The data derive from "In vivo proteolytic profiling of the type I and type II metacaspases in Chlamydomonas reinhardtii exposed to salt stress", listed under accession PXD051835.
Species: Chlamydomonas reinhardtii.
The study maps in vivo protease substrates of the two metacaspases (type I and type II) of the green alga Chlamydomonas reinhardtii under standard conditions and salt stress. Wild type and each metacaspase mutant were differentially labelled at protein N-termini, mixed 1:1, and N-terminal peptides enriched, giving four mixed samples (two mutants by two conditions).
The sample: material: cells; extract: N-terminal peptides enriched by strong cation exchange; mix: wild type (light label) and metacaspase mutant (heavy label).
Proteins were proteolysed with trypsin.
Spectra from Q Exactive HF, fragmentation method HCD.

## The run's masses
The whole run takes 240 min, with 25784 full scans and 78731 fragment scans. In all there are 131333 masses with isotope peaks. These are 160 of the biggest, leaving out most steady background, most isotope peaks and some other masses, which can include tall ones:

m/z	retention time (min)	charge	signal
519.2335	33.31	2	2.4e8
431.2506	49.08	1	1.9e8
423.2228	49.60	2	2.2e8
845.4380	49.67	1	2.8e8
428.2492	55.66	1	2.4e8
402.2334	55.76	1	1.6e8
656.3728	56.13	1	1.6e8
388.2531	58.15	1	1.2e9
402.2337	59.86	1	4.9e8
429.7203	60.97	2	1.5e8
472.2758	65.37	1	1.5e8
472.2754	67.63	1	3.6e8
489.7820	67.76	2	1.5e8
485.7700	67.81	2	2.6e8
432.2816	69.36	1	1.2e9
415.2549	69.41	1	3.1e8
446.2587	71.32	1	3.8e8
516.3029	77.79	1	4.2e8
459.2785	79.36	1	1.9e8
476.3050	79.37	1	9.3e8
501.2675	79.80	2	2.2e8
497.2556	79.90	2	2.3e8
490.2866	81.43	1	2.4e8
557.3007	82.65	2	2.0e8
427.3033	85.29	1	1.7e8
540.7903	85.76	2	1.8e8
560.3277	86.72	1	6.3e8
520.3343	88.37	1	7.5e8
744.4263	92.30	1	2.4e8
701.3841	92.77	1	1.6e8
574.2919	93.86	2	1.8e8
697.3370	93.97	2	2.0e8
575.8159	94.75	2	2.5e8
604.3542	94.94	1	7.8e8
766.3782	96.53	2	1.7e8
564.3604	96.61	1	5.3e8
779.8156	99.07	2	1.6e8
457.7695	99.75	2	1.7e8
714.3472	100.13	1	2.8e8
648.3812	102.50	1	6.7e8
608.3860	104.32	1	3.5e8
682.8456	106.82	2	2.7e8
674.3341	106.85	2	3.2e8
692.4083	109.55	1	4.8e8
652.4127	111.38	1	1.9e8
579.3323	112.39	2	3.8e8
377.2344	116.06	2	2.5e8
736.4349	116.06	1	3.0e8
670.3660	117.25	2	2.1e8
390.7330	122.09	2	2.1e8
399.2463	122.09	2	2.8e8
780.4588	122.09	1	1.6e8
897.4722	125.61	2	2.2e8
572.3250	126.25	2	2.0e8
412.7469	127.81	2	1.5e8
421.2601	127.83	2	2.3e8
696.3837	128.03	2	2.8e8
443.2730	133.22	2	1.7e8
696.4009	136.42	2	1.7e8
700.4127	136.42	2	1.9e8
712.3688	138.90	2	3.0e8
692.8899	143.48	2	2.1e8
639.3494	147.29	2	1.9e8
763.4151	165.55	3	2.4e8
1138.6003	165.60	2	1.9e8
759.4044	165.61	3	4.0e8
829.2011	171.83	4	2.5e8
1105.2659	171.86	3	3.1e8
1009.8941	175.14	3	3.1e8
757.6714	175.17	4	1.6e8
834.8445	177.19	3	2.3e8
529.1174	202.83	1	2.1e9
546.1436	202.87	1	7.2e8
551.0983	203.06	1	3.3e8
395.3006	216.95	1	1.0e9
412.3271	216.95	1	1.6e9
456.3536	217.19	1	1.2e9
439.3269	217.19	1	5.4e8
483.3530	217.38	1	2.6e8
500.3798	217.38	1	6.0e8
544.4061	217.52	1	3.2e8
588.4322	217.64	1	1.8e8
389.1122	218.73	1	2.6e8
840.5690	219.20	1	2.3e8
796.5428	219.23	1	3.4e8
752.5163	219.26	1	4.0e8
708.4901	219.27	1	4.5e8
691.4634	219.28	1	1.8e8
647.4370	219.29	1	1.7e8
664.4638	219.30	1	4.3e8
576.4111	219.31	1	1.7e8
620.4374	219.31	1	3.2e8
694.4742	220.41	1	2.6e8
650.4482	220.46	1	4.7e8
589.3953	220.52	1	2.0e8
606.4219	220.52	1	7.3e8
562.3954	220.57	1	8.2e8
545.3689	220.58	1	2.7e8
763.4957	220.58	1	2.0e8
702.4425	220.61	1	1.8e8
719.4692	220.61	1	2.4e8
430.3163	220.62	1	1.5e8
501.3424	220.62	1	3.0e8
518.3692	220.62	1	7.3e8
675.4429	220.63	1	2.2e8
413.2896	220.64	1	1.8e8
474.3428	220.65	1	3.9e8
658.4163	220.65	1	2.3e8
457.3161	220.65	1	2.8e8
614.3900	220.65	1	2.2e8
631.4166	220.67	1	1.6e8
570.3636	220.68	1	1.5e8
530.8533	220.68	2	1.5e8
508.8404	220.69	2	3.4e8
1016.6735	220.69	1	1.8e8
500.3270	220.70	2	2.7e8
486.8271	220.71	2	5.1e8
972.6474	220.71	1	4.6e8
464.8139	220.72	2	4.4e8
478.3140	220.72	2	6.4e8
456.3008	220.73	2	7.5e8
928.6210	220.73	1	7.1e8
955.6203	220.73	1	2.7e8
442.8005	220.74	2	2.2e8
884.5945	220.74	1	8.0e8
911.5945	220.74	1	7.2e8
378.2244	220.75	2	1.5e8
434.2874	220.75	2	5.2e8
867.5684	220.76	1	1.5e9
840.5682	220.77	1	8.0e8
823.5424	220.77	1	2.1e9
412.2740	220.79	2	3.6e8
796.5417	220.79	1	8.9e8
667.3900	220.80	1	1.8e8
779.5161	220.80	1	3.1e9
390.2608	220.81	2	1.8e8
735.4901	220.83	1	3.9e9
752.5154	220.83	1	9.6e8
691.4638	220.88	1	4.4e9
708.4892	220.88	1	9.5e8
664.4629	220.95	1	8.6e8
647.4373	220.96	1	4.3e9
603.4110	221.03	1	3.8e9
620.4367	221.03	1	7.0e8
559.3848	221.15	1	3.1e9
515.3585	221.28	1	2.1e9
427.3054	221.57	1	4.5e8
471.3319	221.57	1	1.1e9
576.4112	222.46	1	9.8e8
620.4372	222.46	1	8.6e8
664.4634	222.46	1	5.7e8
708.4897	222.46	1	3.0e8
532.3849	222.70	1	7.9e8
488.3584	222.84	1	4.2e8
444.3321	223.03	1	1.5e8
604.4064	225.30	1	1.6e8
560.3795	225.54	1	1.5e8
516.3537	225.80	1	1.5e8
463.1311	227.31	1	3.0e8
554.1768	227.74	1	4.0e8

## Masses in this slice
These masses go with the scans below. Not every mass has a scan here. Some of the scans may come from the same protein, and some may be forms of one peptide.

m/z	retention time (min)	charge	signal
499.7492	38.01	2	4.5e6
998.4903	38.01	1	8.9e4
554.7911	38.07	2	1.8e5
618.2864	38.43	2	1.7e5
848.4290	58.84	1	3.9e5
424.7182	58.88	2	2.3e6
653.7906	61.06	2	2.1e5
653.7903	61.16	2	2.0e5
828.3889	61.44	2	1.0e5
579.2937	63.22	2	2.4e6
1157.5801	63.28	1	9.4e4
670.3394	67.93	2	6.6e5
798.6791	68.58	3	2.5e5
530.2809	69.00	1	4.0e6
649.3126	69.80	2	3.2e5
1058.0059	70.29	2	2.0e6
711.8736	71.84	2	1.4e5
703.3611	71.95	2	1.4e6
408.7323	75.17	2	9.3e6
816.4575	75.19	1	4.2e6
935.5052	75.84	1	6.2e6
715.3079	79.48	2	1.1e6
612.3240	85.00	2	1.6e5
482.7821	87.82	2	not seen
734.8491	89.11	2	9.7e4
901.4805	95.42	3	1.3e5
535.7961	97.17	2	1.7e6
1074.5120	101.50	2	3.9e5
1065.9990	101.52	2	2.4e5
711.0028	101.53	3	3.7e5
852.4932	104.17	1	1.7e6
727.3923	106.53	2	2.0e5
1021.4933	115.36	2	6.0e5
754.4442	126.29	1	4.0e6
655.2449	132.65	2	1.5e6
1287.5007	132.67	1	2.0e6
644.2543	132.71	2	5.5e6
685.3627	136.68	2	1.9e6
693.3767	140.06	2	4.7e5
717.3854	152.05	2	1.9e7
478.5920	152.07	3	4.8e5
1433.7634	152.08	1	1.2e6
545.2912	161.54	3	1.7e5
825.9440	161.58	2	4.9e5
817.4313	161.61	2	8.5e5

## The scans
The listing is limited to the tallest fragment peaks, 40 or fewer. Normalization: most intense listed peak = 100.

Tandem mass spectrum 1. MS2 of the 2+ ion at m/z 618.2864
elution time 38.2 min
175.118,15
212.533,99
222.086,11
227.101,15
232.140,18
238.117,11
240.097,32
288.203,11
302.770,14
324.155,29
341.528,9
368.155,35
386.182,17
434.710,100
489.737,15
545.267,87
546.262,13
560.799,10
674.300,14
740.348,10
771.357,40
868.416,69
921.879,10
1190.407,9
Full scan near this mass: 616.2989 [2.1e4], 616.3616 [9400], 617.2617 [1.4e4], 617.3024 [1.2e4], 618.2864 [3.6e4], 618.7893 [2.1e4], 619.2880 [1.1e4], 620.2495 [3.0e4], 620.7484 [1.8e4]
Peak identities: y1 (175.12), b2-H2O (222.09), int PE (227.10), y2 (232.14), b2 (240.10), int PPE (324.16), b3 (368.16), y7++ (386.18), y8++ (434.71), y9-H2O++ (489.74), y5 (545.27), y6 (674.30), y7 (771.36), y8 (868.42)
Call: [-17.0265]-QQQPPEPSEGR
Reliability: very high
Protein: RecQ-mediated genome instability protein 1 (CHLRE_16g653000v5, A0A2K3CSY7)

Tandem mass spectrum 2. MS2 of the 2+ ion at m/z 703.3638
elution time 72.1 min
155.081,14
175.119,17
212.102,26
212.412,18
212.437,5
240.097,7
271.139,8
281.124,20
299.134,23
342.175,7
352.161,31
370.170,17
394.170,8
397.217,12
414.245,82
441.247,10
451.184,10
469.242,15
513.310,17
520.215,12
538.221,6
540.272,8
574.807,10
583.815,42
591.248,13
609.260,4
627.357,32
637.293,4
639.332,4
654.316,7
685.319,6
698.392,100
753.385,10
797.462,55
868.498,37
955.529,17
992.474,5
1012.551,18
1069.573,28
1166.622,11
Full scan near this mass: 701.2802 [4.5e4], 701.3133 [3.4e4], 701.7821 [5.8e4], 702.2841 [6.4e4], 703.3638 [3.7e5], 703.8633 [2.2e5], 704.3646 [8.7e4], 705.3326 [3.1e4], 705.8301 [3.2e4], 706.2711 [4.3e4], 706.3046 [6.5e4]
Peak identities: int PG (155.08), y1 (175.12), a2 (212.10), b2 (240.10), int PGGS (299.13), int PGGSA (370.17), b4 (394.17), y4-NH3 (397.22), y4 (414.25), int PGGSAV (469.24), y5 (513.31), b6-H2O (520.22), b6 (538.22), y13-H2O++ (574.81), y13++ (583.82), b7-H2O (591.25), b7 (609.26), y6 (627.36), y14-NH3++ (639.33), y7 (698.39), y8 (797.46), y9 (868.50), y10 (955.53), b11 (992.47), y11 (1012.55), y12 (1069.57), y13 (1166.62)
Call: [-17.0265]-QQPGGSAVANVPAAR
Reliability: very high
Protein: ubiquitinyl hydrolase 1 (CHLRE_05g234850v5, A0A2K3DSQ8)

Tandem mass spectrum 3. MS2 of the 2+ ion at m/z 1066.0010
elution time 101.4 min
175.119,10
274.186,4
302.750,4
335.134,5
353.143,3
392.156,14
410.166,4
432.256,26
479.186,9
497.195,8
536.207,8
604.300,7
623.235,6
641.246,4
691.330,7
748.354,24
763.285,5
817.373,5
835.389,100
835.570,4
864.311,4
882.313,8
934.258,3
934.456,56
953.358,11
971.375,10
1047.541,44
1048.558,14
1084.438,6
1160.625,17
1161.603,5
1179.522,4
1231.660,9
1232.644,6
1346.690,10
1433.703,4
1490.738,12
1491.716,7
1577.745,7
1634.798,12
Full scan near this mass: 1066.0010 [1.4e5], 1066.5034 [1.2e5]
Peak identities: y1 (175.12), y2 (274.19), b4-H2O (335.13), b4 (353.14), b5-H2O (392.16), b5 (410.17), y4 (432.26), b6-H2O (479.19), b6 (497.20), b7-H2O (536.21), y6 (604.30), b8-H2O (623.24), b8 (641.25), y7 (691.33), y8 (748.35), y9-H2O (817.37), y9 (835.39), b11-H2O (882.31), y10 (934.46), b12-H2O (953.36), b12 (971.38), y11 (1047.54), b13 (1084.44), y12 (1160.63), b14-H2O (1179.52), y13 (1231.66), y14 (1346.69), y15 (1433.70), y16 (1490.74), y17 (1577.75), y18 (1634.80)
Call: [-17.0265]-QPGSGSGSGSDALLVSGSGDGTVR
Reliability: very high
Protein: tRNA (guanine-N(7)-)-methyltransferase non-catalytic subunit (CHLRE_08g374800v5, A0A2K3DHL4)

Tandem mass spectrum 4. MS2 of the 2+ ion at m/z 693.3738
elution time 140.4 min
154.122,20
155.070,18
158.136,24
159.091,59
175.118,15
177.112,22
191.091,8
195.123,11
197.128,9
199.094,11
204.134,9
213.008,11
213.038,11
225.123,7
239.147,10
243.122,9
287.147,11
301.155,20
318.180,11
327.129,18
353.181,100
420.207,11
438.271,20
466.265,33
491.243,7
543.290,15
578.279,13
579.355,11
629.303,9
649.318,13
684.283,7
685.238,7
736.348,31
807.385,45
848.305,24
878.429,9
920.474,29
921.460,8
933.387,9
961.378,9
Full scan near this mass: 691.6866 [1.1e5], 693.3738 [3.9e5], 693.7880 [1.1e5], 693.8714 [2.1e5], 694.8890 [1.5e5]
Peak identities: a2 (197.13), y2 (204.13), b2 (225.12), b3 (353.18), y4 (420.21), a4 (438.27), b4 (466.27), y5 (491.24), y6 (578.28), b5 (579.36), y7 (649.32), y8 (736.35), y9 (807.39), y10 (920.47)
Call: [-17.0265]-QLQILASASASEGK
Reliability: high
Protein: LciD (CHLRE_04g222800v5, Q0Z9B8)

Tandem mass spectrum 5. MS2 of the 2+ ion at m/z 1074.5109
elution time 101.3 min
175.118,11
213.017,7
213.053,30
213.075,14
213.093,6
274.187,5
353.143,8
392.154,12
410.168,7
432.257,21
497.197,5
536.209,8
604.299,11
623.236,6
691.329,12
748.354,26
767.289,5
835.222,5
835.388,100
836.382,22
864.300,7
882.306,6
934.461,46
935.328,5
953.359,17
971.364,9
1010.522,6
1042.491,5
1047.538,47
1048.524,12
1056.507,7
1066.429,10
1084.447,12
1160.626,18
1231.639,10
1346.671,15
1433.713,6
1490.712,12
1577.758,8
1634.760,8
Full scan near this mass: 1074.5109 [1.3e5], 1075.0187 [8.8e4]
Compared with scan 3, the neutral mass is about 17.02 Da heavier. The peaks in common include that scan's y8, y9, y10, y11, y12, y14, y15 and y17.
Peak identities: y1 (175.12), y2 (274.19), b4-NH3 (353.14), b5-NH3 (410.17), y4 (432.26), b6-NH3 (497.20), y6 (604.30), y7 (691.33), y8 (748.35), y9 (835.39), y10 (934.46), b12-NH3 (971.36), y11 (1047.54), b13-NH3 (1084.45), y12 (1160.63), y14 (1346.67), y15 (1433.71), y17 (1577.76)
Call: QPGSGSGSGSDALLVSGSGDGTVR
Reliability: very high
Protein: tRNA (guanine-N(7)-)-methyltransferase non-catalytic subunit (CHLRE_08g374800v5, A0A2K3DHL4)

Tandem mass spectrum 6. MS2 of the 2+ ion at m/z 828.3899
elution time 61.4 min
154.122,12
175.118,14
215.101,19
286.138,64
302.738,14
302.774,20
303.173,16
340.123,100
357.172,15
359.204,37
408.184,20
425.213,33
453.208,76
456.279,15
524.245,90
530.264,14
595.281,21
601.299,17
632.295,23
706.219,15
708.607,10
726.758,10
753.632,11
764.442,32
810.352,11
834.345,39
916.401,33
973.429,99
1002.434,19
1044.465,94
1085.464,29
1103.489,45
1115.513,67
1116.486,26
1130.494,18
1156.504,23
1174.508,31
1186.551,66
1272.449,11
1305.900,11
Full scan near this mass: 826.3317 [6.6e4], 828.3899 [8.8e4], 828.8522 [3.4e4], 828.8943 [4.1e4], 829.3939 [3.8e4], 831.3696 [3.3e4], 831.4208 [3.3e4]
Peak identities: y1 (175.12), b4-NH3 (340.12), y3 (359.20), b5-NH3 (453.21), b6-NH3 (524.25), y5 (530.26), b7-NH3 (595.28), y6 (601.30), y9 (916.40), y10 (973.43), y11 (1044.47), y12 (1115.51), y13 (1186.55)
Call: QGNGLAAAGGEEAGNPSR
Reliability: very high
Protein: RAP domain-containing protein (CHLRE_06g262650v5, A0A2K3DMU1)

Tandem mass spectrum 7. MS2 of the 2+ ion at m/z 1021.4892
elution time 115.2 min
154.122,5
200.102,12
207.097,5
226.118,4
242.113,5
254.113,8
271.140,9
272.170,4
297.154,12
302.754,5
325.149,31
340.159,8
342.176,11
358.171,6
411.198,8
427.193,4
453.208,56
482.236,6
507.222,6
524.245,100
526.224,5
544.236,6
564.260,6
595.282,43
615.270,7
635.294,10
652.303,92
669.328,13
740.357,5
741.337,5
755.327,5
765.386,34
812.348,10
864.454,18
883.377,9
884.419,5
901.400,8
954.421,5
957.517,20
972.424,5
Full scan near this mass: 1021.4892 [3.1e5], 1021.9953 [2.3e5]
Peak identities: int AQ (200.10), y2 (207.10), a3 (226.12), b3 (254.11), int AAQ (271.14), a4 (297.15), b4 (325.15), int AAAQ (342.18), b5 (453.21), b6-NH3 (507.22), b6 (524.25), y7 (564.26), b7 (595.28), y8 (635.29), b8 (652.30), b9 (765.39), b10 (864.45)
Call: [-17.0265]-QAAAQAAGLVAGGSEAAAGTGAAST
Reliability: high
Protein: Uncharacterized protein (CHLRE_06g283350v5, A0A2K3DPT3)

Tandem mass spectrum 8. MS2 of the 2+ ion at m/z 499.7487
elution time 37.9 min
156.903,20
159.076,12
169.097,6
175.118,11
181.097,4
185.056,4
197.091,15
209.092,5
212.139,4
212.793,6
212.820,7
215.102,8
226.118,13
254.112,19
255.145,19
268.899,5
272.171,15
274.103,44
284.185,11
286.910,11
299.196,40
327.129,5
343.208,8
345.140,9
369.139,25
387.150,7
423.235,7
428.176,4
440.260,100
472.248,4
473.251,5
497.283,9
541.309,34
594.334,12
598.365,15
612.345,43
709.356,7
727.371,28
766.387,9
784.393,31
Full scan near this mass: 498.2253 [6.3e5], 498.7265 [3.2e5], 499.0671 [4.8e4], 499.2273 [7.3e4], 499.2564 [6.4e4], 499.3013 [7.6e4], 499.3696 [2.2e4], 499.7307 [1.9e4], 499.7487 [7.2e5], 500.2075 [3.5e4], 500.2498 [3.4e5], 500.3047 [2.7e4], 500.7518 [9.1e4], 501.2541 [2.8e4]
Peak identities: int TG (159.08), int PA (169.10), y1 (175.12), b2-H2O (197.09), b2 (215.10), b3-H2O (254.11), y2-NH3 (255.15), y2 (272.17), int TGD (274.10), y3 (343.21), int TGDA (345.14), b4-H2O (369.14), b4 (387.15), y4-NH3 (423.24), y4 (440.26), y5 (541.31), y6-H2O (594.33), y6 (612.35), y7-H2O (709.36), y7 (727.37), y8-H2O (766.39), y8 (784.39)
Call: [+42.0106]-ATGDATPAPR
Reliability: very high
Protein: glutaminase (CHLRE_03g167051v5, A0A2K3DWS8)

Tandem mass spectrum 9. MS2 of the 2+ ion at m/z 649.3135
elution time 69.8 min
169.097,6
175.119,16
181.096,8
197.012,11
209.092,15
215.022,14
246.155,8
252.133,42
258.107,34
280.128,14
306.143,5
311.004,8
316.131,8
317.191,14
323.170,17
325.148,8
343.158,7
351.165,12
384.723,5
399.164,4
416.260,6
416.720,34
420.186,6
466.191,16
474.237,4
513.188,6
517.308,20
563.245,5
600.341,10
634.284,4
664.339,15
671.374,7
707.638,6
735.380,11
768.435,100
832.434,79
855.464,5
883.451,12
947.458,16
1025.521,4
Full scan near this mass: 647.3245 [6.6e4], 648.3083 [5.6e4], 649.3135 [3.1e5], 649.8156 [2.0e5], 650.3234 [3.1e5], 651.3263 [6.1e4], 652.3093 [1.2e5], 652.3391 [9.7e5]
Peak identities: int PA (169.10), y1 (175.12), a2 (181.10), b2 (209.09), y2 (246.16), a3 (252.13), int AAD (258.11), b3 (280.13), int PAM[+15.9949] (316.13), y3 (317.19), a4 (323.17), b4 (351.17), y8-CH4SO++ (384.72), y4 (416.26), y8++ (416.72), b5 (466.19), y9++ (474.24), y5 (517.31), b6 (563.25), y6-CH4SO (600.34), b7 (634.28), y6 (664.34), y7 (735.38), y8-CH4SO (768.44), y8 (832.43), y9 (947.46)
Call: [-17.0265]-QPAADPAM[+15.9949]TVAAR
Reliability: very high
Protein: RecQ-mediated genome instability protein 1 (CHLRE_16g653000v5, A0A2K3CSY7)

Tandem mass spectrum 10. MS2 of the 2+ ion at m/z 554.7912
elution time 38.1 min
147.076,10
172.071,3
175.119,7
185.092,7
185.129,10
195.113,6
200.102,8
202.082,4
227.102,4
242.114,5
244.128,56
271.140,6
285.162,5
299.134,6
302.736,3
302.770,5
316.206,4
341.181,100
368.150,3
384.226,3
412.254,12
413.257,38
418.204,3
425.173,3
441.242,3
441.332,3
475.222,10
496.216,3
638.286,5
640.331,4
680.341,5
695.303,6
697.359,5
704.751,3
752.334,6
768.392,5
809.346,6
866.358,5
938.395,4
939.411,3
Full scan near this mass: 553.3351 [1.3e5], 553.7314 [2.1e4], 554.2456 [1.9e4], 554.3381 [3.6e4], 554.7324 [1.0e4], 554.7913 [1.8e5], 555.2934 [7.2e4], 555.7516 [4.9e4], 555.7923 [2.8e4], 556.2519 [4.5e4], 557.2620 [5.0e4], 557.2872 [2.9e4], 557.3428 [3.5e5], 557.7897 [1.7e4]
Peak identities: y1 (147.08), b2 (185.13), int PP (195.11), int AQ (200.10), y2-NH3 (227.10), y2 (244.13), int AAQ (271.14), y3 (341.18), b4 (384.23), b7 (640.33), b8-NH3 (680.34), b8 (697.36), b9 (768.39)
Call: LAAQAQGGAPPQ
Reliability: very high
Protein: RNA helicase (CHLRE_12g522850v5, A0A2K3D464)

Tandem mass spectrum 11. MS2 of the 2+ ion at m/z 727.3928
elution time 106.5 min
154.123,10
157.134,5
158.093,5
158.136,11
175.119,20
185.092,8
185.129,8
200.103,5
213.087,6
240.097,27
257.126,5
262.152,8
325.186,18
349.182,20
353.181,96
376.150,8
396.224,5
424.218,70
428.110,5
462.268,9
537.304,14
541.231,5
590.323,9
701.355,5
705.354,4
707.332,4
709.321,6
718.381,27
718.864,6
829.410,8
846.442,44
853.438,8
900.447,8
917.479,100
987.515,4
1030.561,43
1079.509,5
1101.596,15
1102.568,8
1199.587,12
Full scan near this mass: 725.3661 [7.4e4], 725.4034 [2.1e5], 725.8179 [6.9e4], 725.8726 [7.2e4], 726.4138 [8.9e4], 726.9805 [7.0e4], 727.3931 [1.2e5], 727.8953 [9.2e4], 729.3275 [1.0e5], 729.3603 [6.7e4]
Peak identities: int LA-CO (157.13), y1-NH3 (158.09), y1 (175.12), int LA (185.13), int AQ (200.10), b2 (240.10), int QQ (257.13), y2 (262.15), a3 (325.19), y3 (349.18), b3 (353.18), a4 (396.22), b4 (424.22), y4 (462.27), b5 (537.30), y5 (590.32), y6-NH3 (701.36), y6 (718.38), y7-NH3 (829.41), y7 (846.44), y8-NH3 (900.45), y8 (917.48), y9 (1030.56), y10 (1101.60)
Call: [-17.0265]-QQLALAQQQLSSR
Reliability: very high
Protein: Uncharacterized protein (CHLRE_02g104150v5, A0A2K3E2H9)

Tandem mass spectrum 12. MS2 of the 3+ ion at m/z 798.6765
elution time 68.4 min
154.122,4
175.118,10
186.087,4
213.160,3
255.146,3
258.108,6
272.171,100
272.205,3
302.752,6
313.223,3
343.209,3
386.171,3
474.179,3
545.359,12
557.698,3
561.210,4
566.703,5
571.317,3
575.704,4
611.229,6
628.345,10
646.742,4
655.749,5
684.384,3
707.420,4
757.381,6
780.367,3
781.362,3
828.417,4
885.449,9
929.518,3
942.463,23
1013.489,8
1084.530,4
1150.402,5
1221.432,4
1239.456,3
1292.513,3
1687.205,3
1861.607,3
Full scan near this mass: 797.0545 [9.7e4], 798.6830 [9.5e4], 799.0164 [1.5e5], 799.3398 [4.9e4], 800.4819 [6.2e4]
Peak identities: y1 (175.12), int AGG (186.09), y2-NH3 (255.15), b3 (258.11), y2 (272.17), b5 (474.18), b6 (561.21), y5 (571.32), y6 (628.35), y7 (757.38), y8 (828.42), y9 (885.45), y10 (942.46), y11 (1013.49), y12 (1084.53), b13-H2O (1150.40), b14-H2O (1221.43), b14 (1239.46)
Call: AADTDSGSDSSSSAAAAGGAEGALDPR
Reliability: very high
Protein: Uncharacterized protein (CHLRE_09g395880v5, A0A2K3DEJ5)

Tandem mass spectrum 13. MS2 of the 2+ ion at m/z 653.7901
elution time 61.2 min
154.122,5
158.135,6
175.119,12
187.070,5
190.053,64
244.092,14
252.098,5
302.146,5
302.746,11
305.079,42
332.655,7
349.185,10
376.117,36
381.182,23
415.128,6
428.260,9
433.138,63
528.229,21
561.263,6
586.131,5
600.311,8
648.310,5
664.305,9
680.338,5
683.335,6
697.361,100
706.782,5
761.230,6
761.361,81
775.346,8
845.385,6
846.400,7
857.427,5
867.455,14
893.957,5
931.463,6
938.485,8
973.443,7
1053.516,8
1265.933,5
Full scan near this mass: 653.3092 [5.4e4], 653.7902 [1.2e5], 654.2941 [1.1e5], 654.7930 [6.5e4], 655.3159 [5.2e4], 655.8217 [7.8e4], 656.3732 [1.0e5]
Peak identities: y1 (175.12), int DA (187.07), b1 (190.05), int DAG (244.09), b2 (305.08), y6++ (332.66), y7-CH4SO++ (349.19), b3 (376.12), y7++ (381.18), b4-H2O (415.13), b4 (433.14), y6-CH4SO (600.31), y6 (664.31), y7-CH4SO (697.36), y7 (761.36), y9 (931.46)
Call: [+42.0106]-M[+15.9949]DAGLPPASSM[+15.9949]R
Reliability: very high
Protein: NAD(+) diphosphatase (CHLRE_09g396900v5, A0A2K3DD43)

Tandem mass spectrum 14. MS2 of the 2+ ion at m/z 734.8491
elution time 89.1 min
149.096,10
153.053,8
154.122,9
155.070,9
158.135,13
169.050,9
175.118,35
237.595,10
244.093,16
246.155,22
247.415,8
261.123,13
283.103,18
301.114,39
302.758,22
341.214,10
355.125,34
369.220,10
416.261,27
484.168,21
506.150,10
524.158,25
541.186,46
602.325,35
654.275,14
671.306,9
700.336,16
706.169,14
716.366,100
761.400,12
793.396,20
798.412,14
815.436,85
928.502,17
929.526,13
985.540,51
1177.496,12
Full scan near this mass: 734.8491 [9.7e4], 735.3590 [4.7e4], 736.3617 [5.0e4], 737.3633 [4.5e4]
Peak identities: y1 (175.12), int EN (244.09), y2 (246.16), int NEG-H2O (283.10), int NEG (301.11), b3 (355.13), y4 (416.26), b4 (484.17), b5-NH3 (524.16), b5 (541.19), y6 (602.33), b6 (654.28), y7 (716.37), y8-NH3 (798.41), y8 (815.44), y10 (985.54)
Call: [-17.0265]-QENEGLVNGEGIAR
Reliability: very high
Protein: Enhancer of polycomb-like protein (CHLRE_03g196400v5, A0A2K3DYQ1)

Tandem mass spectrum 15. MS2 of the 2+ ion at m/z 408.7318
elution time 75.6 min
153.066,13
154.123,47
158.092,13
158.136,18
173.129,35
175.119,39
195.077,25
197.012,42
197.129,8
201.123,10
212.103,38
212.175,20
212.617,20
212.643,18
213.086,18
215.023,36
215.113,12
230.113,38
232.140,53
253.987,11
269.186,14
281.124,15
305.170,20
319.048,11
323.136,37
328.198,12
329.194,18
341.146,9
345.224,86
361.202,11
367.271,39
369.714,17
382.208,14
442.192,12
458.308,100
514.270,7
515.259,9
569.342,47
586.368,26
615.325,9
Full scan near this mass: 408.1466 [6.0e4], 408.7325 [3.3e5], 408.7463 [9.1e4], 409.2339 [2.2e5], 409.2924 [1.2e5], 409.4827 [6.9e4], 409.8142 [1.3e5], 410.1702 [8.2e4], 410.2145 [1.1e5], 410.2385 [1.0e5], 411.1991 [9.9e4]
Peak identities: y1-NH3 (158.09), y1 (175.12), int TQ-H2O (212.10), b2-H2O (213.09), y2-NH3 (215.11), int TQ (230.11), y2 (232.14), y3-NH3 (328.20), b3-H2O (341.15), y3 (345.22), y4 (458.31), y5-NH3 (569.34), y5 (586.37)
Call: [+42.0106]-STQILGR
Reliability: very high
Protein: Eukaryotic translation initiation factor 2A (CHLRE_08g375900v5, A0A2K3DHP9)

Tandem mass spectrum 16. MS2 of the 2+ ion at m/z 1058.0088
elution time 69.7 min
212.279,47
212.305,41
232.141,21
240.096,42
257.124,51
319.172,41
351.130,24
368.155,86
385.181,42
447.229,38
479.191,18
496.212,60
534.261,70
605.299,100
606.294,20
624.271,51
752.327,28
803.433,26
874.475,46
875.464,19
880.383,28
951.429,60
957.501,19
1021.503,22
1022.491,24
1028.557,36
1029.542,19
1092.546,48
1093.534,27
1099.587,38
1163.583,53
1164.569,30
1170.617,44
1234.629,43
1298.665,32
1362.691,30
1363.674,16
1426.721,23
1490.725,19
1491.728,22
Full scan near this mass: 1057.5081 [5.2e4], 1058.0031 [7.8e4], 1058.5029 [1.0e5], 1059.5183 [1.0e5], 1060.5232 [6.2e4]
Peak identities: y2 (232.14), b2 (240.10), y3 (319.17), b3-NH3 (351.13), b3 (368.16), int QQQ (385.18), b4-NH3 (479.19), b4 (496.21), b5 (624.27), b6 (752.33), b7 (880.38), y14 (1491.73)
Call: [-17.0265]-QQQQQQQQQRMAAGSSSGR
Reliability: moderate
Protein: MYND-type domain-containing protein (CHLRE_02g095142v5, A0A2K3E1R4), if the peptide is right

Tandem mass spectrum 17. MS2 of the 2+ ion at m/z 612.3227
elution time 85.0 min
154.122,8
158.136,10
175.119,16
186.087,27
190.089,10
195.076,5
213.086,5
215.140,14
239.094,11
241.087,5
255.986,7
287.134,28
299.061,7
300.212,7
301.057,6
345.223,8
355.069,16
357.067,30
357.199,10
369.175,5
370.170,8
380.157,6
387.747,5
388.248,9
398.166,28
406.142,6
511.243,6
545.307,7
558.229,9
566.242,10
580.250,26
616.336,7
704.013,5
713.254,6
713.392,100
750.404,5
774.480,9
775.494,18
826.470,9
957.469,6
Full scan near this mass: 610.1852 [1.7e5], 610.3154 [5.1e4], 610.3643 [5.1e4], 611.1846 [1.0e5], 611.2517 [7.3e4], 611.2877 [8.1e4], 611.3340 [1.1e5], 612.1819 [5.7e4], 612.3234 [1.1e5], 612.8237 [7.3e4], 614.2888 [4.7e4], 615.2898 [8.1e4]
Peak identities: y1 (175.12), b2-H2O (195.08), b2 (213.09), int TGQ (287.13), y3 (345.22), y7++ (357.20), int PAAE (369.18), a4 (370.17), b4-H2O (380.16), b4 (398.17), b5 (511.24), y5 (545.31), y6 (616.34), y7 (713.39), y8 (826.47)
Call: [-17.0265]-QTGQLPAAEVAR
Reliability: very high
Protein: FHA domain-containing protein (CHLRE_03g189850v5, A0A2K3DYB5)

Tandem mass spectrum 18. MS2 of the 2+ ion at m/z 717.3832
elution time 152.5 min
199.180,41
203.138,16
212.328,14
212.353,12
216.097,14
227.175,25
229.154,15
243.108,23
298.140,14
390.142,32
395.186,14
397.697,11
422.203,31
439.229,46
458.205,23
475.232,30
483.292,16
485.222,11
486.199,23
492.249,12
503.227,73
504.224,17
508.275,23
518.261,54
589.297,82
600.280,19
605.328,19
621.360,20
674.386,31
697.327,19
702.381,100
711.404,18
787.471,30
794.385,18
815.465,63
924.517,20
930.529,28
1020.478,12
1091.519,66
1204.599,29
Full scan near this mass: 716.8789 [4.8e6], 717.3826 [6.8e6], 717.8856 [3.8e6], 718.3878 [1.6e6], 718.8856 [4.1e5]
Peak identities: a2 (199.18), y2 (203.14), b2 (227.18), b5 (483.29), y5-H2O (492.25), b7 (711.40), b9 (924.52)
Call: LIANALDVNYSGAI
Reliability: high
Protein: 2-oxoglutarate dehydrogenase, mitochondrial (CHLRE_12g537200v5, A0A2K3D581)
Probably co-isolated: GGQM[+15.9949]LPPPPEALIP [z=2] - y2 (229.15), b3 (243.11), b4 (390.14), b5 (503.23), b6 (600.28), b8 (794.39), y9 (930.53), b10 (1020.48), b11 (1091.52), b12 (1204.60)

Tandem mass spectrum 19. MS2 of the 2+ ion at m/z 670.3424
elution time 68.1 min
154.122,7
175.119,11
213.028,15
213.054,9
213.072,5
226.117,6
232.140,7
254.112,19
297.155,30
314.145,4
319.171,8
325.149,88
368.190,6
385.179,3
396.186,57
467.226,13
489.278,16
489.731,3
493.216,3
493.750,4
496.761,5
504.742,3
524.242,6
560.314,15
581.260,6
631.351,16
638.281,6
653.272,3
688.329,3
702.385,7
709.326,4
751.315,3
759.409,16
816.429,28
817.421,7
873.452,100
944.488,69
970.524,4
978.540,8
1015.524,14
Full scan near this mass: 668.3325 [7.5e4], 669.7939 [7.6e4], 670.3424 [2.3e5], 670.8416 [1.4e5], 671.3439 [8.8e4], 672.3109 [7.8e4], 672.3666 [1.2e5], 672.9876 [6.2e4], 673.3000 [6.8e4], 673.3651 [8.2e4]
Peak identities: y1 (175.12), a3 (226.12), y2 (232.14), b3 (254.11), a4 (297.16), y3 (319.17), b4 (325.15), a5 (368.19), b5 (396.19), b6 (467.23), y5 (489.28), b7 (524.24), y6 (560.31), b8 (581.26), y7 (631.35), b9 (638.28), y8 (702.39), b10 (709.33), y9 (759.41), y10 (816.43), y11 (873.45), y12 (944.49), y13 (1015.52)
Call: [-17.0265]-QAAAAAGGGAAAGLSGR
Reliability: very high
Protein: RING-type domain-containing protein (CHLRE_10g422050v5, A0A2K3D986)

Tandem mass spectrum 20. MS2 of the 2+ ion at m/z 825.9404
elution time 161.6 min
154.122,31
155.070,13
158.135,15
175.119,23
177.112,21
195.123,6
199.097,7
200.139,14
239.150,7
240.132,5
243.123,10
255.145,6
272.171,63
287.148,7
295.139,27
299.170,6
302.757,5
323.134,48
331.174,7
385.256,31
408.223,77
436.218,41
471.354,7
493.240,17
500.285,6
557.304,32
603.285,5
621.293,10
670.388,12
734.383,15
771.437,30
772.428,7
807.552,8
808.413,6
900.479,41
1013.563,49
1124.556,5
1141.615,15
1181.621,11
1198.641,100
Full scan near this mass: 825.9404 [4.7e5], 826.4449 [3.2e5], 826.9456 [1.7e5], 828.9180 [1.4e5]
Peak identities: y1 (175.12), a3 (255.15), y2 (272.17), int IGQ (299.17), b4-NH3 (323.13), y3 (385.26), b5-NH3 (436.22), b6-NH3 (493.24), y4 (500.29), y5 (557.30), b7-NH3 (621.29), y6 (670.39), b8-NH3 (734.38), y7 (771.44), y8 (900.48), y9 (1013.56), y10 (1141.62), y11-NH3 (1181.62), y11 (1198.64)
Call: QPGGIGQLETLGDLPR
Reliability: very high
Protein: Protein-tyrosine sulfotransferase (CHLRE_09g390350v5, A0A2K3DDK1)

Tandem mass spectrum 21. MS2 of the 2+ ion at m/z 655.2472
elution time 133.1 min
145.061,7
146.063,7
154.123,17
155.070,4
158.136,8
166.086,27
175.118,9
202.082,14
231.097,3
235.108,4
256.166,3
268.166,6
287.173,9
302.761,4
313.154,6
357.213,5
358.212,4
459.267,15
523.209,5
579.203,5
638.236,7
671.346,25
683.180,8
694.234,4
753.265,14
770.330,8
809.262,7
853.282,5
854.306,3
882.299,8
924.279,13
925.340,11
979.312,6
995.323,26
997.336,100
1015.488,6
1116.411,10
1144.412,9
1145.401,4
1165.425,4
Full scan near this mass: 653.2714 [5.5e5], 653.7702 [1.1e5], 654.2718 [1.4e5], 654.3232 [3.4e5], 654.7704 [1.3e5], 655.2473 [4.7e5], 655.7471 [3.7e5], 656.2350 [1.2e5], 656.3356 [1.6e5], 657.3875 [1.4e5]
Peak identities: b2 (145.06), y1 (166.09), b3 (202.08), y2 (313.15), y4 (579.20), y5 (694.23), y6 (809.26), b9 (882.30), y7 (924.28), b10-H2O (979.31), y8 (995.32), b10 (997.34), a11 (1116.41), b11 (1144.41), y10 (1165.43)
Call: SGGLADDDEDFF + a sodium ion in place of a proton (+21.982 Da) (site open)
Reliability: high
Protein: Uncharacterized protein (CHLRE_10g452450v5, A0A2K3DB95)

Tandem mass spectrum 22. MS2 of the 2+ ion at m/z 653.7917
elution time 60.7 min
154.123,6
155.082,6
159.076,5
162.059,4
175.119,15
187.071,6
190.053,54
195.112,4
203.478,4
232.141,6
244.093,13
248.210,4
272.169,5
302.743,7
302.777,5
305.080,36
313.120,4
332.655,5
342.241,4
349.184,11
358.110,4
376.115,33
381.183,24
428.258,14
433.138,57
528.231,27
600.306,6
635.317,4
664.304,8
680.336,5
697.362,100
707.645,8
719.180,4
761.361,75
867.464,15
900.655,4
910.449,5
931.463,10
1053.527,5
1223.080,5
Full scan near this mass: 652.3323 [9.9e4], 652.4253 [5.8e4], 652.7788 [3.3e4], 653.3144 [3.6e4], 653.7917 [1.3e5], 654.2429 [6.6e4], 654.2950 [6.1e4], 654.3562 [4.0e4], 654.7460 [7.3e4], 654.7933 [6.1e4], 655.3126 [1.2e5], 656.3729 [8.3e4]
Same precursor as scan 13. Recurring here: that scan's b3, b4, y1, y6, y6++, y7, y7++ and y9.
Peak identities: int AS (159.08), a1 (162.06), y1 (175.12), int DA (187.07), b1 (190.05), int PP (195.11), int DAG (244.09), b2 (305.08), y6++ (332.66), y7-CH4SO++ (349.18), b3-H2O (358.11), b3 (376.12), y7++ (381.18), b4 (433.14), y6-CH4SO (600.31), y6 (664.30), y7-CH4SO (697.36), y7 (761.36), y9-CH4SO (867.46), y9 (931.46), y11-CH4SO (1053.53)
Call: [+42.0106]-M[+15.9949]DAGLPPASSM[+15.9949]R
Reliability: very high
Protein: NAD(+) diphosphatase (CHLRE_09g396900v5, A0A2K3DD43)

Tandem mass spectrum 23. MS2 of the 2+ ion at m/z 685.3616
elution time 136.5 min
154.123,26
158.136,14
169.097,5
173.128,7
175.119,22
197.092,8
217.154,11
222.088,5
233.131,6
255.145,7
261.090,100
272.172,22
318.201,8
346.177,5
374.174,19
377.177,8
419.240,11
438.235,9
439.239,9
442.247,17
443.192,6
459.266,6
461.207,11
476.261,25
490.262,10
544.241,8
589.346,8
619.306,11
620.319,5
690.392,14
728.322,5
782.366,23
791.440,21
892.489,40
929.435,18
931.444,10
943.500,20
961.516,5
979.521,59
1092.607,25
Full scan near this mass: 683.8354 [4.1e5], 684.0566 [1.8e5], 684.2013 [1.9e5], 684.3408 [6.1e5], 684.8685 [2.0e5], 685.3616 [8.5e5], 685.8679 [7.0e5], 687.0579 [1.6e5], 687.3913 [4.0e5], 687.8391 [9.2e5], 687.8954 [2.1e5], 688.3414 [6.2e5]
Peak identities: no assignments
Call: no reliable match

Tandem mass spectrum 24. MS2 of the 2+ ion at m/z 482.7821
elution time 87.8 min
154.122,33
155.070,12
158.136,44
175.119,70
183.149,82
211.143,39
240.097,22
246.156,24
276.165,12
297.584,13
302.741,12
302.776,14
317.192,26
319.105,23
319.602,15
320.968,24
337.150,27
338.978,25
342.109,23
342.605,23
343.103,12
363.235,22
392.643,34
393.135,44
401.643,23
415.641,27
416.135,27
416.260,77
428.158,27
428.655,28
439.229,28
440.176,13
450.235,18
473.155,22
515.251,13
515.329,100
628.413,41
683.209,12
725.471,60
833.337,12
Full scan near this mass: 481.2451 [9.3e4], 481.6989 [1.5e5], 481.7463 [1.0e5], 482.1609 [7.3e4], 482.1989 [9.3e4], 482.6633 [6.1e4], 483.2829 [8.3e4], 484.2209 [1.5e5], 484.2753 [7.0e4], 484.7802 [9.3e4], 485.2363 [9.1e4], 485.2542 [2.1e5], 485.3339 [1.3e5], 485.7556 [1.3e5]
Peak identities: y1 (175.12), int PL-CO (183.15), int PL (211.14), b2 (240.10), y2 (246.16), y3 (317.19), b3 (337.15), y7++ (363.24), y4 (416.26), b4 (450.24), y5 (515.33), y6 (628.41), y7 (725.47)
Call: [-17.0265]-QQPLVVAAR
Reliability: very high
Protein: FHA domain-containing protein (CHLRE_03g189850v5, A0A2K3DYB5)

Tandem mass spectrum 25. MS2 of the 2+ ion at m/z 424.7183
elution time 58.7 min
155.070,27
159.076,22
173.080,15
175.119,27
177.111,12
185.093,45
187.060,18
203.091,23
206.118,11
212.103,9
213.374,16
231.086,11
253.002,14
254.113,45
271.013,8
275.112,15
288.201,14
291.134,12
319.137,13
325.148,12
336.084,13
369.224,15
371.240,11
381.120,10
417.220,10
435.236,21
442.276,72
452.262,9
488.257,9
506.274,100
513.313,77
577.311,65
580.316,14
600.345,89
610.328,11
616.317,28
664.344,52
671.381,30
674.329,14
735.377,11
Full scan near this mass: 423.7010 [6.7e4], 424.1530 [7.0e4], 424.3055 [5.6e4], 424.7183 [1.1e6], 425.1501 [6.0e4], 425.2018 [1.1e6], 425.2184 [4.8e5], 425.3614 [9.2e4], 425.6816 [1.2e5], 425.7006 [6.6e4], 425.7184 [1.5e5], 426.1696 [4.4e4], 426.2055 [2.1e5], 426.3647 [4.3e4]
Peak identities: y1 (175.12), b2 (185.09), b3-H2O (254.11), y2 (288.20), b4-H2O (325.15), y3-CH4SO (371.24), y3 (435.24), y4-CH4SO (442.28), y4 (506.27), y5-CH4SO (513.31), y5 (577.31), y6-CH4SO (600.35), y6 (664.34), y7-CH4SO (671.38), y7 (735.38)
Call: [+42.0106]-AASAAM[+15.9949]LR
Reliability: very high
Protein: Uncharacterized protein (CHLRE_12g515450v5, A8JHW4)

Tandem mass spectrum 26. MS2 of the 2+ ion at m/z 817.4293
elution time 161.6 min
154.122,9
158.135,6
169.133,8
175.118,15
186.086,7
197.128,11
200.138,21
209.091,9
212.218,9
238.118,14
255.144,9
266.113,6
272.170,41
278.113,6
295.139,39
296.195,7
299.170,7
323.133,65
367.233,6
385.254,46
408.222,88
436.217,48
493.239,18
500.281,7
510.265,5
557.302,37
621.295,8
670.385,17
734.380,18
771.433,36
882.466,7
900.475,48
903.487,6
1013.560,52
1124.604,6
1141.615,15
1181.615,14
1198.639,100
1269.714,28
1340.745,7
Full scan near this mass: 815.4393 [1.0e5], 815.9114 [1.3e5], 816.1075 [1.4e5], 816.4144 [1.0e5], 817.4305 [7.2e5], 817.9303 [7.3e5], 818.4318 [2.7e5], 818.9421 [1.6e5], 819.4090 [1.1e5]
Relative to scan 20, the neutral mass is about 17.02 Da lighter. The peaks in common include scan 20's y4, y5, y6, y7, y8, y9, y10 and y11.
Peak identities: y1 (175.12), int GQ (186.09), b2 (209.09), a3 (238.12), y2-NH3 (255.14), b3 (266.11), y2 (272.17), a4 (295.14), int IGQ (299.17), b4 (323.13), y3 (385.25), a5 (408.22), b5 (436.22), b6 (493.24), y4 (500.28), int PGGIGQ (510.27), y5 (557.30), b7 (621.30), y6 (670.39), b8 (734.38), y7 (771.43), y8-H2O (882.47), y8 (900.48), y9 (1013.56), y10 (1141.62), y11-NH3 (1181.62), y11 (1198.64)
Call: [-17.0265]-QPGGIGQLETLGDLPR
Reliability: very high
Protein: Protein-tyrosine sulfotransferase (CHLRE_09g390350v5, A0A2K3DDK1)

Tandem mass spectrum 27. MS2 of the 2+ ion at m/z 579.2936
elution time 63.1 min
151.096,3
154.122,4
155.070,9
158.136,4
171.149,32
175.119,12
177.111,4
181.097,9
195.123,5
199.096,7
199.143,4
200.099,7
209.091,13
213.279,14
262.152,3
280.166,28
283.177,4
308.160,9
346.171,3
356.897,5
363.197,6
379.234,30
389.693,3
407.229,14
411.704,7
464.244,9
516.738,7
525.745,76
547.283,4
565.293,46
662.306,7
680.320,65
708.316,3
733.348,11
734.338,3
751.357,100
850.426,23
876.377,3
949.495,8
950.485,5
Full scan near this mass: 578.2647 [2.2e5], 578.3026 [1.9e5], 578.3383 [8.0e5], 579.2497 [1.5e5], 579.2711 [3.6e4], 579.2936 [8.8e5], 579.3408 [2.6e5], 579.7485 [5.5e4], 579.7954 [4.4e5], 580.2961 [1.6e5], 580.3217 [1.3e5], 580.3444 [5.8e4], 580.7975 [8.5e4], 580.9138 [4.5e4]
Peak identities: int VV-CO (171.15), y1 (175.12), a2 (181.10), int VV (199.14), b2 (209.09), y2 (262.15), a3 (280.17), b3 (308.16), y3-NH3 (346.17), y3 (363.20), a4 (379.23), b4 (407.23), y4 (464.24), y5-H2O (547.28), y5 (565.29), y6-H2O (662.31), y6 (680.32), y7-H2O (733.35), y7-NH3 (734.34), y7 (751.36), y8 (850.43), y9 (949.50)
Call: [-17.0265]-QPVVADTTTSR
Reliability: very high
Protein: ATP-binding cassette half-transporter cadmium sensitive 1 (Cds1, Q6VTH1)

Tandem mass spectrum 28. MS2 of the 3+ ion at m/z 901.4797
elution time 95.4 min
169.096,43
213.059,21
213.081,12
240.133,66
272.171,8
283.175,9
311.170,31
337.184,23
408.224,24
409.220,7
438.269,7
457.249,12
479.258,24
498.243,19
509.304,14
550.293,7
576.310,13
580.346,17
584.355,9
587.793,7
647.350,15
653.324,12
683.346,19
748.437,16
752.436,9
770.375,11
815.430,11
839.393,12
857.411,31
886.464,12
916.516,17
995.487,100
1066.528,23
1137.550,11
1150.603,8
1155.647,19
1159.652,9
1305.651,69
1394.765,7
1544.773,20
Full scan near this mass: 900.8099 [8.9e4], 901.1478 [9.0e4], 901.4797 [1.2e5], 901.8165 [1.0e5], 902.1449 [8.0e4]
Peak identities: no assignments
Call: no confident match

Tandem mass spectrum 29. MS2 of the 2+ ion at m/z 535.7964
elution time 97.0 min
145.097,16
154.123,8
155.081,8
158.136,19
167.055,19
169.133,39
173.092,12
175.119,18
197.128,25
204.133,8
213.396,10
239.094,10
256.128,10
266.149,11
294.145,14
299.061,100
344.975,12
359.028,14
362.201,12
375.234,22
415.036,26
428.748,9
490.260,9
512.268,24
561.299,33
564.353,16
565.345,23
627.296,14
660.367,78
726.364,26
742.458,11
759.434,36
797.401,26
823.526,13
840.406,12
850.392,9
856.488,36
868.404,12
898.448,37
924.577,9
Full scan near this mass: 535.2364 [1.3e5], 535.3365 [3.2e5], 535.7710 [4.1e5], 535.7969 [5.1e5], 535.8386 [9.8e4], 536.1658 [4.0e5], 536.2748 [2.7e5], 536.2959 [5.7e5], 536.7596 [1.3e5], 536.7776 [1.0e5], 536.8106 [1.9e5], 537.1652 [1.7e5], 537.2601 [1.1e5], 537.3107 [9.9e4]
Peak identities: y1 (175.12), b3-H2O (294.15), y3 (375.23), y8++ (428.75), y4 (490.26), y5 (561.30), y6 (660.37), y7 (759.43), y8 (856.49)
Call: [+42.0106]-ATPVVADSIR
Reliability: very high
Protein: NADH:ubiquinone oxidoreductase intermediate-associated protein 30 domain-containing protein (CHLRE_01g027850v5, A0A2K3E6K8)

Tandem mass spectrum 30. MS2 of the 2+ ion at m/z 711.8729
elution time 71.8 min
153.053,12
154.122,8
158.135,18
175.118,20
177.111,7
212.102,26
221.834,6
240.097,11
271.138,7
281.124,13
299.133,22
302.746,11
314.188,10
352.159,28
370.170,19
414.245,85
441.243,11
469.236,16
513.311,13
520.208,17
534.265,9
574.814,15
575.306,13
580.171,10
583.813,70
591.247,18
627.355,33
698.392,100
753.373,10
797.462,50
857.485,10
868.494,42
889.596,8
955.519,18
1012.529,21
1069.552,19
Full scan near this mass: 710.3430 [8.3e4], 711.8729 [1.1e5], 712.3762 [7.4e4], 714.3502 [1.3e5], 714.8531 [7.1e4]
Relative to scan 2, the neutral mass is about 17.02 Da heavier. Shared peaks include scan 2's y5, y6, y7, y8, y9, y10, y12 and y13++.
Peak identities: y1 (175.12), int PGG (212.10), b2-NH3 (240.10), int PGGS (299.13), int PGGSA (370.17), y4 (414.25), int PGGSAV (469.24), y5 (513.31), y13-H2O++ (574.81), y13-NH3++ (575.31), y13++ (583.81), y6 (627.36), y7 (698.39), y8 (797.46), y9 (868.49), y10 (955.52), y12 (1069.55)
Call: QQPGGSAVANVPAAR
Reliability: very high
Protein: ubiquitinyl hydrolase 1 (CHLRE_05g234850v5, A0A2K3DSQ8)

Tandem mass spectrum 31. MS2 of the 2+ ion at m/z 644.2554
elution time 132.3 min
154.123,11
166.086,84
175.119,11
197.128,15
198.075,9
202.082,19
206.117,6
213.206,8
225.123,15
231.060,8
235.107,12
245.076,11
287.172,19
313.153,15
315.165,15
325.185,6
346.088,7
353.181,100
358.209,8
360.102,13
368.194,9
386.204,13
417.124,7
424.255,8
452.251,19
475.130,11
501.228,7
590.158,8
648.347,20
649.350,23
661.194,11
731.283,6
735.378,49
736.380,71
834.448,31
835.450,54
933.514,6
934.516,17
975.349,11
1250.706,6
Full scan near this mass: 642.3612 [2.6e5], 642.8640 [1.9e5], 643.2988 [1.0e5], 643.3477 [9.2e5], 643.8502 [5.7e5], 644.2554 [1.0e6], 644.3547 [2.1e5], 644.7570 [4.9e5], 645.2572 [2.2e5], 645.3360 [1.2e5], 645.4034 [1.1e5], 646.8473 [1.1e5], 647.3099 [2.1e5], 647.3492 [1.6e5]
Relative to scan 21, the neutral mass is about 21.98 Da lighter. Recurring here: scan 21's b3, y1 and y2. Moved by the same mass: scan 21's b10 to 975.35.
Peak identities: y1 (166.09), b3 (202.08), a4 (287.17), y2 (313.15), b4 (315.17), int DDD (346.09), a5 (358.21), int DDE (360.10), b5-H2O (368.19), b5 (386.20), int ADDD (417.12), int DDDE (475.13), b6 (501.23), b8 (731.28), b10 (975.35)
Call: SGGLADDDEDFF
Reliability: very high
Protein: Uncharacterized protein (CHLRE_10g452450v5, A0A2K3DB95)

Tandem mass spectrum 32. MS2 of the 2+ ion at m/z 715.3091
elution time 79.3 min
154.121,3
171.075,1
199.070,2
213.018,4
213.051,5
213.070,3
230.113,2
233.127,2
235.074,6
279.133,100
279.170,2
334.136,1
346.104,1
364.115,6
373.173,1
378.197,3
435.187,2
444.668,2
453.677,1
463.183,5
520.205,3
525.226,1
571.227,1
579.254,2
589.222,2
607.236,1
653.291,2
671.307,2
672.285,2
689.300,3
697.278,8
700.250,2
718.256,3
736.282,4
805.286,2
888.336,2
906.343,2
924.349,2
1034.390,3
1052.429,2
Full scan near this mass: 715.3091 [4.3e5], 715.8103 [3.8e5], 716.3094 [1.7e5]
Peak identities: b2-CH4SO (171.08), int TQ (230.11), b2 (235.07), y2 (279.13), b3-H2O (346.10), b3 (364.12), int SEVG (373.17), y3 (378.20), a4 (435.19), b4 (463.18), b5 (520.21), b6-H2O (589.22), b6 (607.24), b7-CH4SO (672.29), b7 (736.28), b9-H2O (906.34), b9 (924.35), b10-H2O (1034.39), b10 (1052.43)
Call: M[+15.9949]SEVGSESTQVPY
Reliability: very high
Protein: Uncharacterized protein (CHLRE_06g250100v5, A8HYV3)

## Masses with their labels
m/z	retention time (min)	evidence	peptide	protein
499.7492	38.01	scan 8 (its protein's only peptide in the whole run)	[+42.0106]-ATGDATPAPR	glutaminase (A0A2K3DWS8) (rests on one peptide)
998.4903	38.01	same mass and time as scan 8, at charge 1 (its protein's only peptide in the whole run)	[+42.0106]-ATGDATPAPR	glutaminase (A0A2K3DWS8) (rests on one peptide)
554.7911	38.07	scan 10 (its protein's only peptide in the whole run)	LAAQAQGGAPPQ	RNA helicase (A0A2K3D464) (rests on one peptide)
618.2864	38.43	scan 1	[-17.0265]-QQQPPEPSEGR	RecQ-mediated genome instability protein 1 (A0A2K3CSY7)
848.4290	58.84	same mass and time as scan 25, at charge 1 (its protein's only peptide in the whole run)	[+42.0106]-AASAAM[+15.9949]LR	Uncharacterized protein (A8JHW4) (rests on one peptide)
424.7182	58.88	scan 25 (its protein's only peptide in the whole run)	[+42.0106]-AASAAM[+15.9949]LR	Uncharacterized protein (A8JHW4) (rests on one peptide)
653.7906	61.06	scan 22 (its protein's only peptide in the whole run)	[+42.0106]-M[+15.9949]DAGLPPASSM[+15.9949]R	NAD(+) diphosphatase (A0A2K3DD43) (rests on one peptide)
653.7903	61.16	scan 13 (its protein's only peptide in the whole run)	[+42.0106]-M[+15.9949]DAGLPPASSM[+15.9949]R	NAD(+) diphosphatase (A0A2K3DD43) (rests on one peptide)
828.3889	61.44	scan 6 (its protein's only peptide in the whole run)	QGNGLAAAGGEEAGNPSR	RAP domain-containing protein (A0A2K3DMU1) (rests on one peptide)
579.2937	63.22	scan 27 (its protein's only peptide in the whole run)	[-17.0265]-QPVVADTTTSR	Cds1 (rests on one peptide)
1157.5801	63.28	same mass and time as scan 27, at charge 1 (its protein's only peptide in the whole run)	[-17.0265]-QPVVADTTTSR	Cds1 (rests on one peptide)
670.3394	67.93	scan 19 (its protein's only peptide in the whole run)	[-17.0265]-QAAAAAGGGAAAGLSGR	RING-type domain-containing protein (A0A2K3D986) (rests on one peptide)
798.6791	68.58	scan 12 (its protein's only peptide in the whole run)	AADTDSGSDSSSSAAAAGGAEGALDPR	Uncharacterized protein (A0A2K3DEJ5) (rests on one peptide)
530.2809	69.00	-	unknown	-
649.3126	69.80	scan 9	[-17.0265]-QPAADPAM[+15.9949]TVAAR	RecQ-mediated genome instability protein 1 (A0A2K3CSY7)
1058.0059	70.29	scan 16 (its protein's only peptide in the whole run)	[-17.0265]-QQQQQQQQQRMAAGSSSGR (uncertain)	MYND-type domain-containing protein (A0A2K3E1R4), if the peptide is right (rests on one peptide)
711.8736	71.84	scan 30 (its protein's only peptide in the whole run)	QQPGGSAVANVPAAR	ubiquitinyl hydrolase 1 (A0A2K3DSQ8) (rests on one peptide)
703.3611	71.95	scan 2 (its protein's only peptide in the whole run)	[-17.0265]-QQPGGSAVANVPAAR	ubiquitinyl hydrolase 1 (A0A2K3DSQ8) (rests on one peptide)
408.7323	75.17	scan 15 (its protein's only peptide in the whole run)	[+42.0106]-STQILGR	Eukaryotic translation initiation factor 2A (A0A2K3DHP9) (rests on one peptide)
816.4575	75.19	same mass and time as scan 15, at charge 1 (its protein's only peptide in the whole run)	[+42.0106]-STQILGR	Eukaryotic translation initiation factor 2A (A0A2K3DHP9) (rests on one peptide)
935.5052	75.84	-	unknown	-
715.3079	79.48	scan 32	M[+15.9949]SEVGSESTQVPY	Uncharacterized protein (A8HYV3)
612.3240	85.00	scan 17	[-17.0265]-QTGQLPAAEVAR	FHA domain-containing protein (A0A2K3DYB5)
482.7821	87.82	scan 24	[-17.0265]-QQPLVVAAR	FHA domain-containing protein (A0A2K3DYB5)
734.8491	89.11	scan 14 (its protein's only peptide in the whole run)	[-17.0265]-QENEGLVNGEGIAR	Enhancer of polycomb-like protein (A0A2K3DYQ1) (rests on one peptide)
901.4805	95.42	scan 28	unknown	-
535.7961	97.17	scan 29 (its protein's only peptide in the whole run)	[+42.0106]-ATPVVADSIR	NADH:ubiquinone oxidoreductase intermediate-associated protein 30 domain-containing protein (A0A2K3E6K8) (rests on one peptide)
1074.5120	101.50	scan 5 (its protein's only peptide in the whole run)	QPGSGSGSGSDALLVSGSGDGTVR	tRNA (guanine-N(7)-)-methyltransferase non-catalytic subunit (A0A2K3DHL4) (rests on one peptide)
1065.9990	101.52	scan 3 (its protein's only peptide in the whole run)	[-17.0265]-QPGSGSGSGSDALLVSGSGDGTVR	tRNA (guanine-N(7)-)-methyltransferase non-catalytic subunit (A0A2K3DHL4) (rests on one peptide)
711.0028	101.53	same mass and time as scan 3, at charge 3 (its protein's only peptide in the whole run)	[-17.0265]-QPGSGSGSGSDALLVSGSGDGTVR	tRNA (guanine-N(7)-)-methyltransferase non-catalytic subunit (A0A2K3DHL4) (rests on one peptide)
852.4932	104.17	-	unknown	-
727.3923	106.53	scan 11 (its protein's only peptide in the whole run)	[-17.0265]-QQLALAQQQLSSR	Uncharacterized protein (A0A2K3E2H9) (rests on one peptide)
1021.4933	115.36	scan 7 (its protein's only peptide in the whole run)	[-17.0265]-QAAAQAAGLVAGGSEAAAGTGAAST	Uncharacterized protein (A0A2K3DPT3) (rests on one peptide)
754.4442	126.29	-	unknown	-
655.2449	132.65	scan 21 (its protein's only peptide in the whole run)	SGGLADDDEDFF + a sodium ion in place of a proton (+21.982 Da) (site open)	Uncharacterized protein (A0A2K3DB95) (rests on one peptide)
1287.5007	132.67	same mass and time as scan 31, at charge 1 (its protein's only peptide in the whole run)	SGGLADDDEDFF	Uncharacterized protein (A0A2K3DB95) (rests on one peptide)
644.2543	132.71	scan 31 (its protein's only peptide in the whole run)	SGGLADDDEDFF	Uncharacterized protein (A0A2K3DB95) (rests on one peptide)
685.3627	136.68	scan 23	unknown	-
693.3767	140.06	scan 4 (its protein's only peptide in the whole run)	[-17.0265]-QLQILASASASEGK	LciD (Q0Z9B8) (rests on one peptide)
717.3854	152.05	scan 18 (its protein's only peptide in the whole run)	LIANALDVNYSGAI	2-oxoglutarate dehydrogenase, mitochondrial (A0A2K3D581) (rests on one peptide)
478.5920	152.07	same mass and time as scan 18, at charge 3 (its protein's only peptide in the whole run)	LIANALDVNYSGAI	2-oxoglutarate dehydrogenase, mitochondrial (A0A2K3D581) (rests on one peptide)
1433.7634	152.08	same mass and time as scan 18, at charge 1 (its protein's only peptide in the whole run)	LIANALDVNYSGAI	2-oxoglutarate dehydrogenase, mitochondrial (A0A2K3D581) (rests on one peptide)
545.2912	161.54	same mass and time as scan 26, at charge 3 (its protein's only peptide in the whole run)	[-17.0265]-QPGGIGQLETLGDLPR	Protein-tyrosine sulfotransferase (A0A2K3DDK1) (rests on one peptide)
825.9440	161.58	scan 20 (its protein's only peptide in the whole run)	QPGGIGQLETLGDLPR	Protein-tyrosine sulfotransferase (A0A2K3DDK1) (rests on one peptide)
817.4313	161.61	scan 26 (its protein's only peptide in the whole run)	[-17.0265]-QPGGIGQLETLGDLPR	Protein-tyrosine sulfotransferase (A0A2K3DDK1) (rests on one peptide)

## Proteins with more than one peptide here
- Scans 1 and 9: 2 peptides of RecQ-mediated genome instability protein 1 (CHLRE_16g653000v5, A0A2K3CSY7). These scans cover residues 655-665 and 736-748 of its 867 residues.
- Scans 17 and 24: 2 peptides of FHA domain-containing protein (CHLRE_03g189850v5, A0A2K3DYB5). These scans cover residues 117-125 and 666-677 of its 735 residues.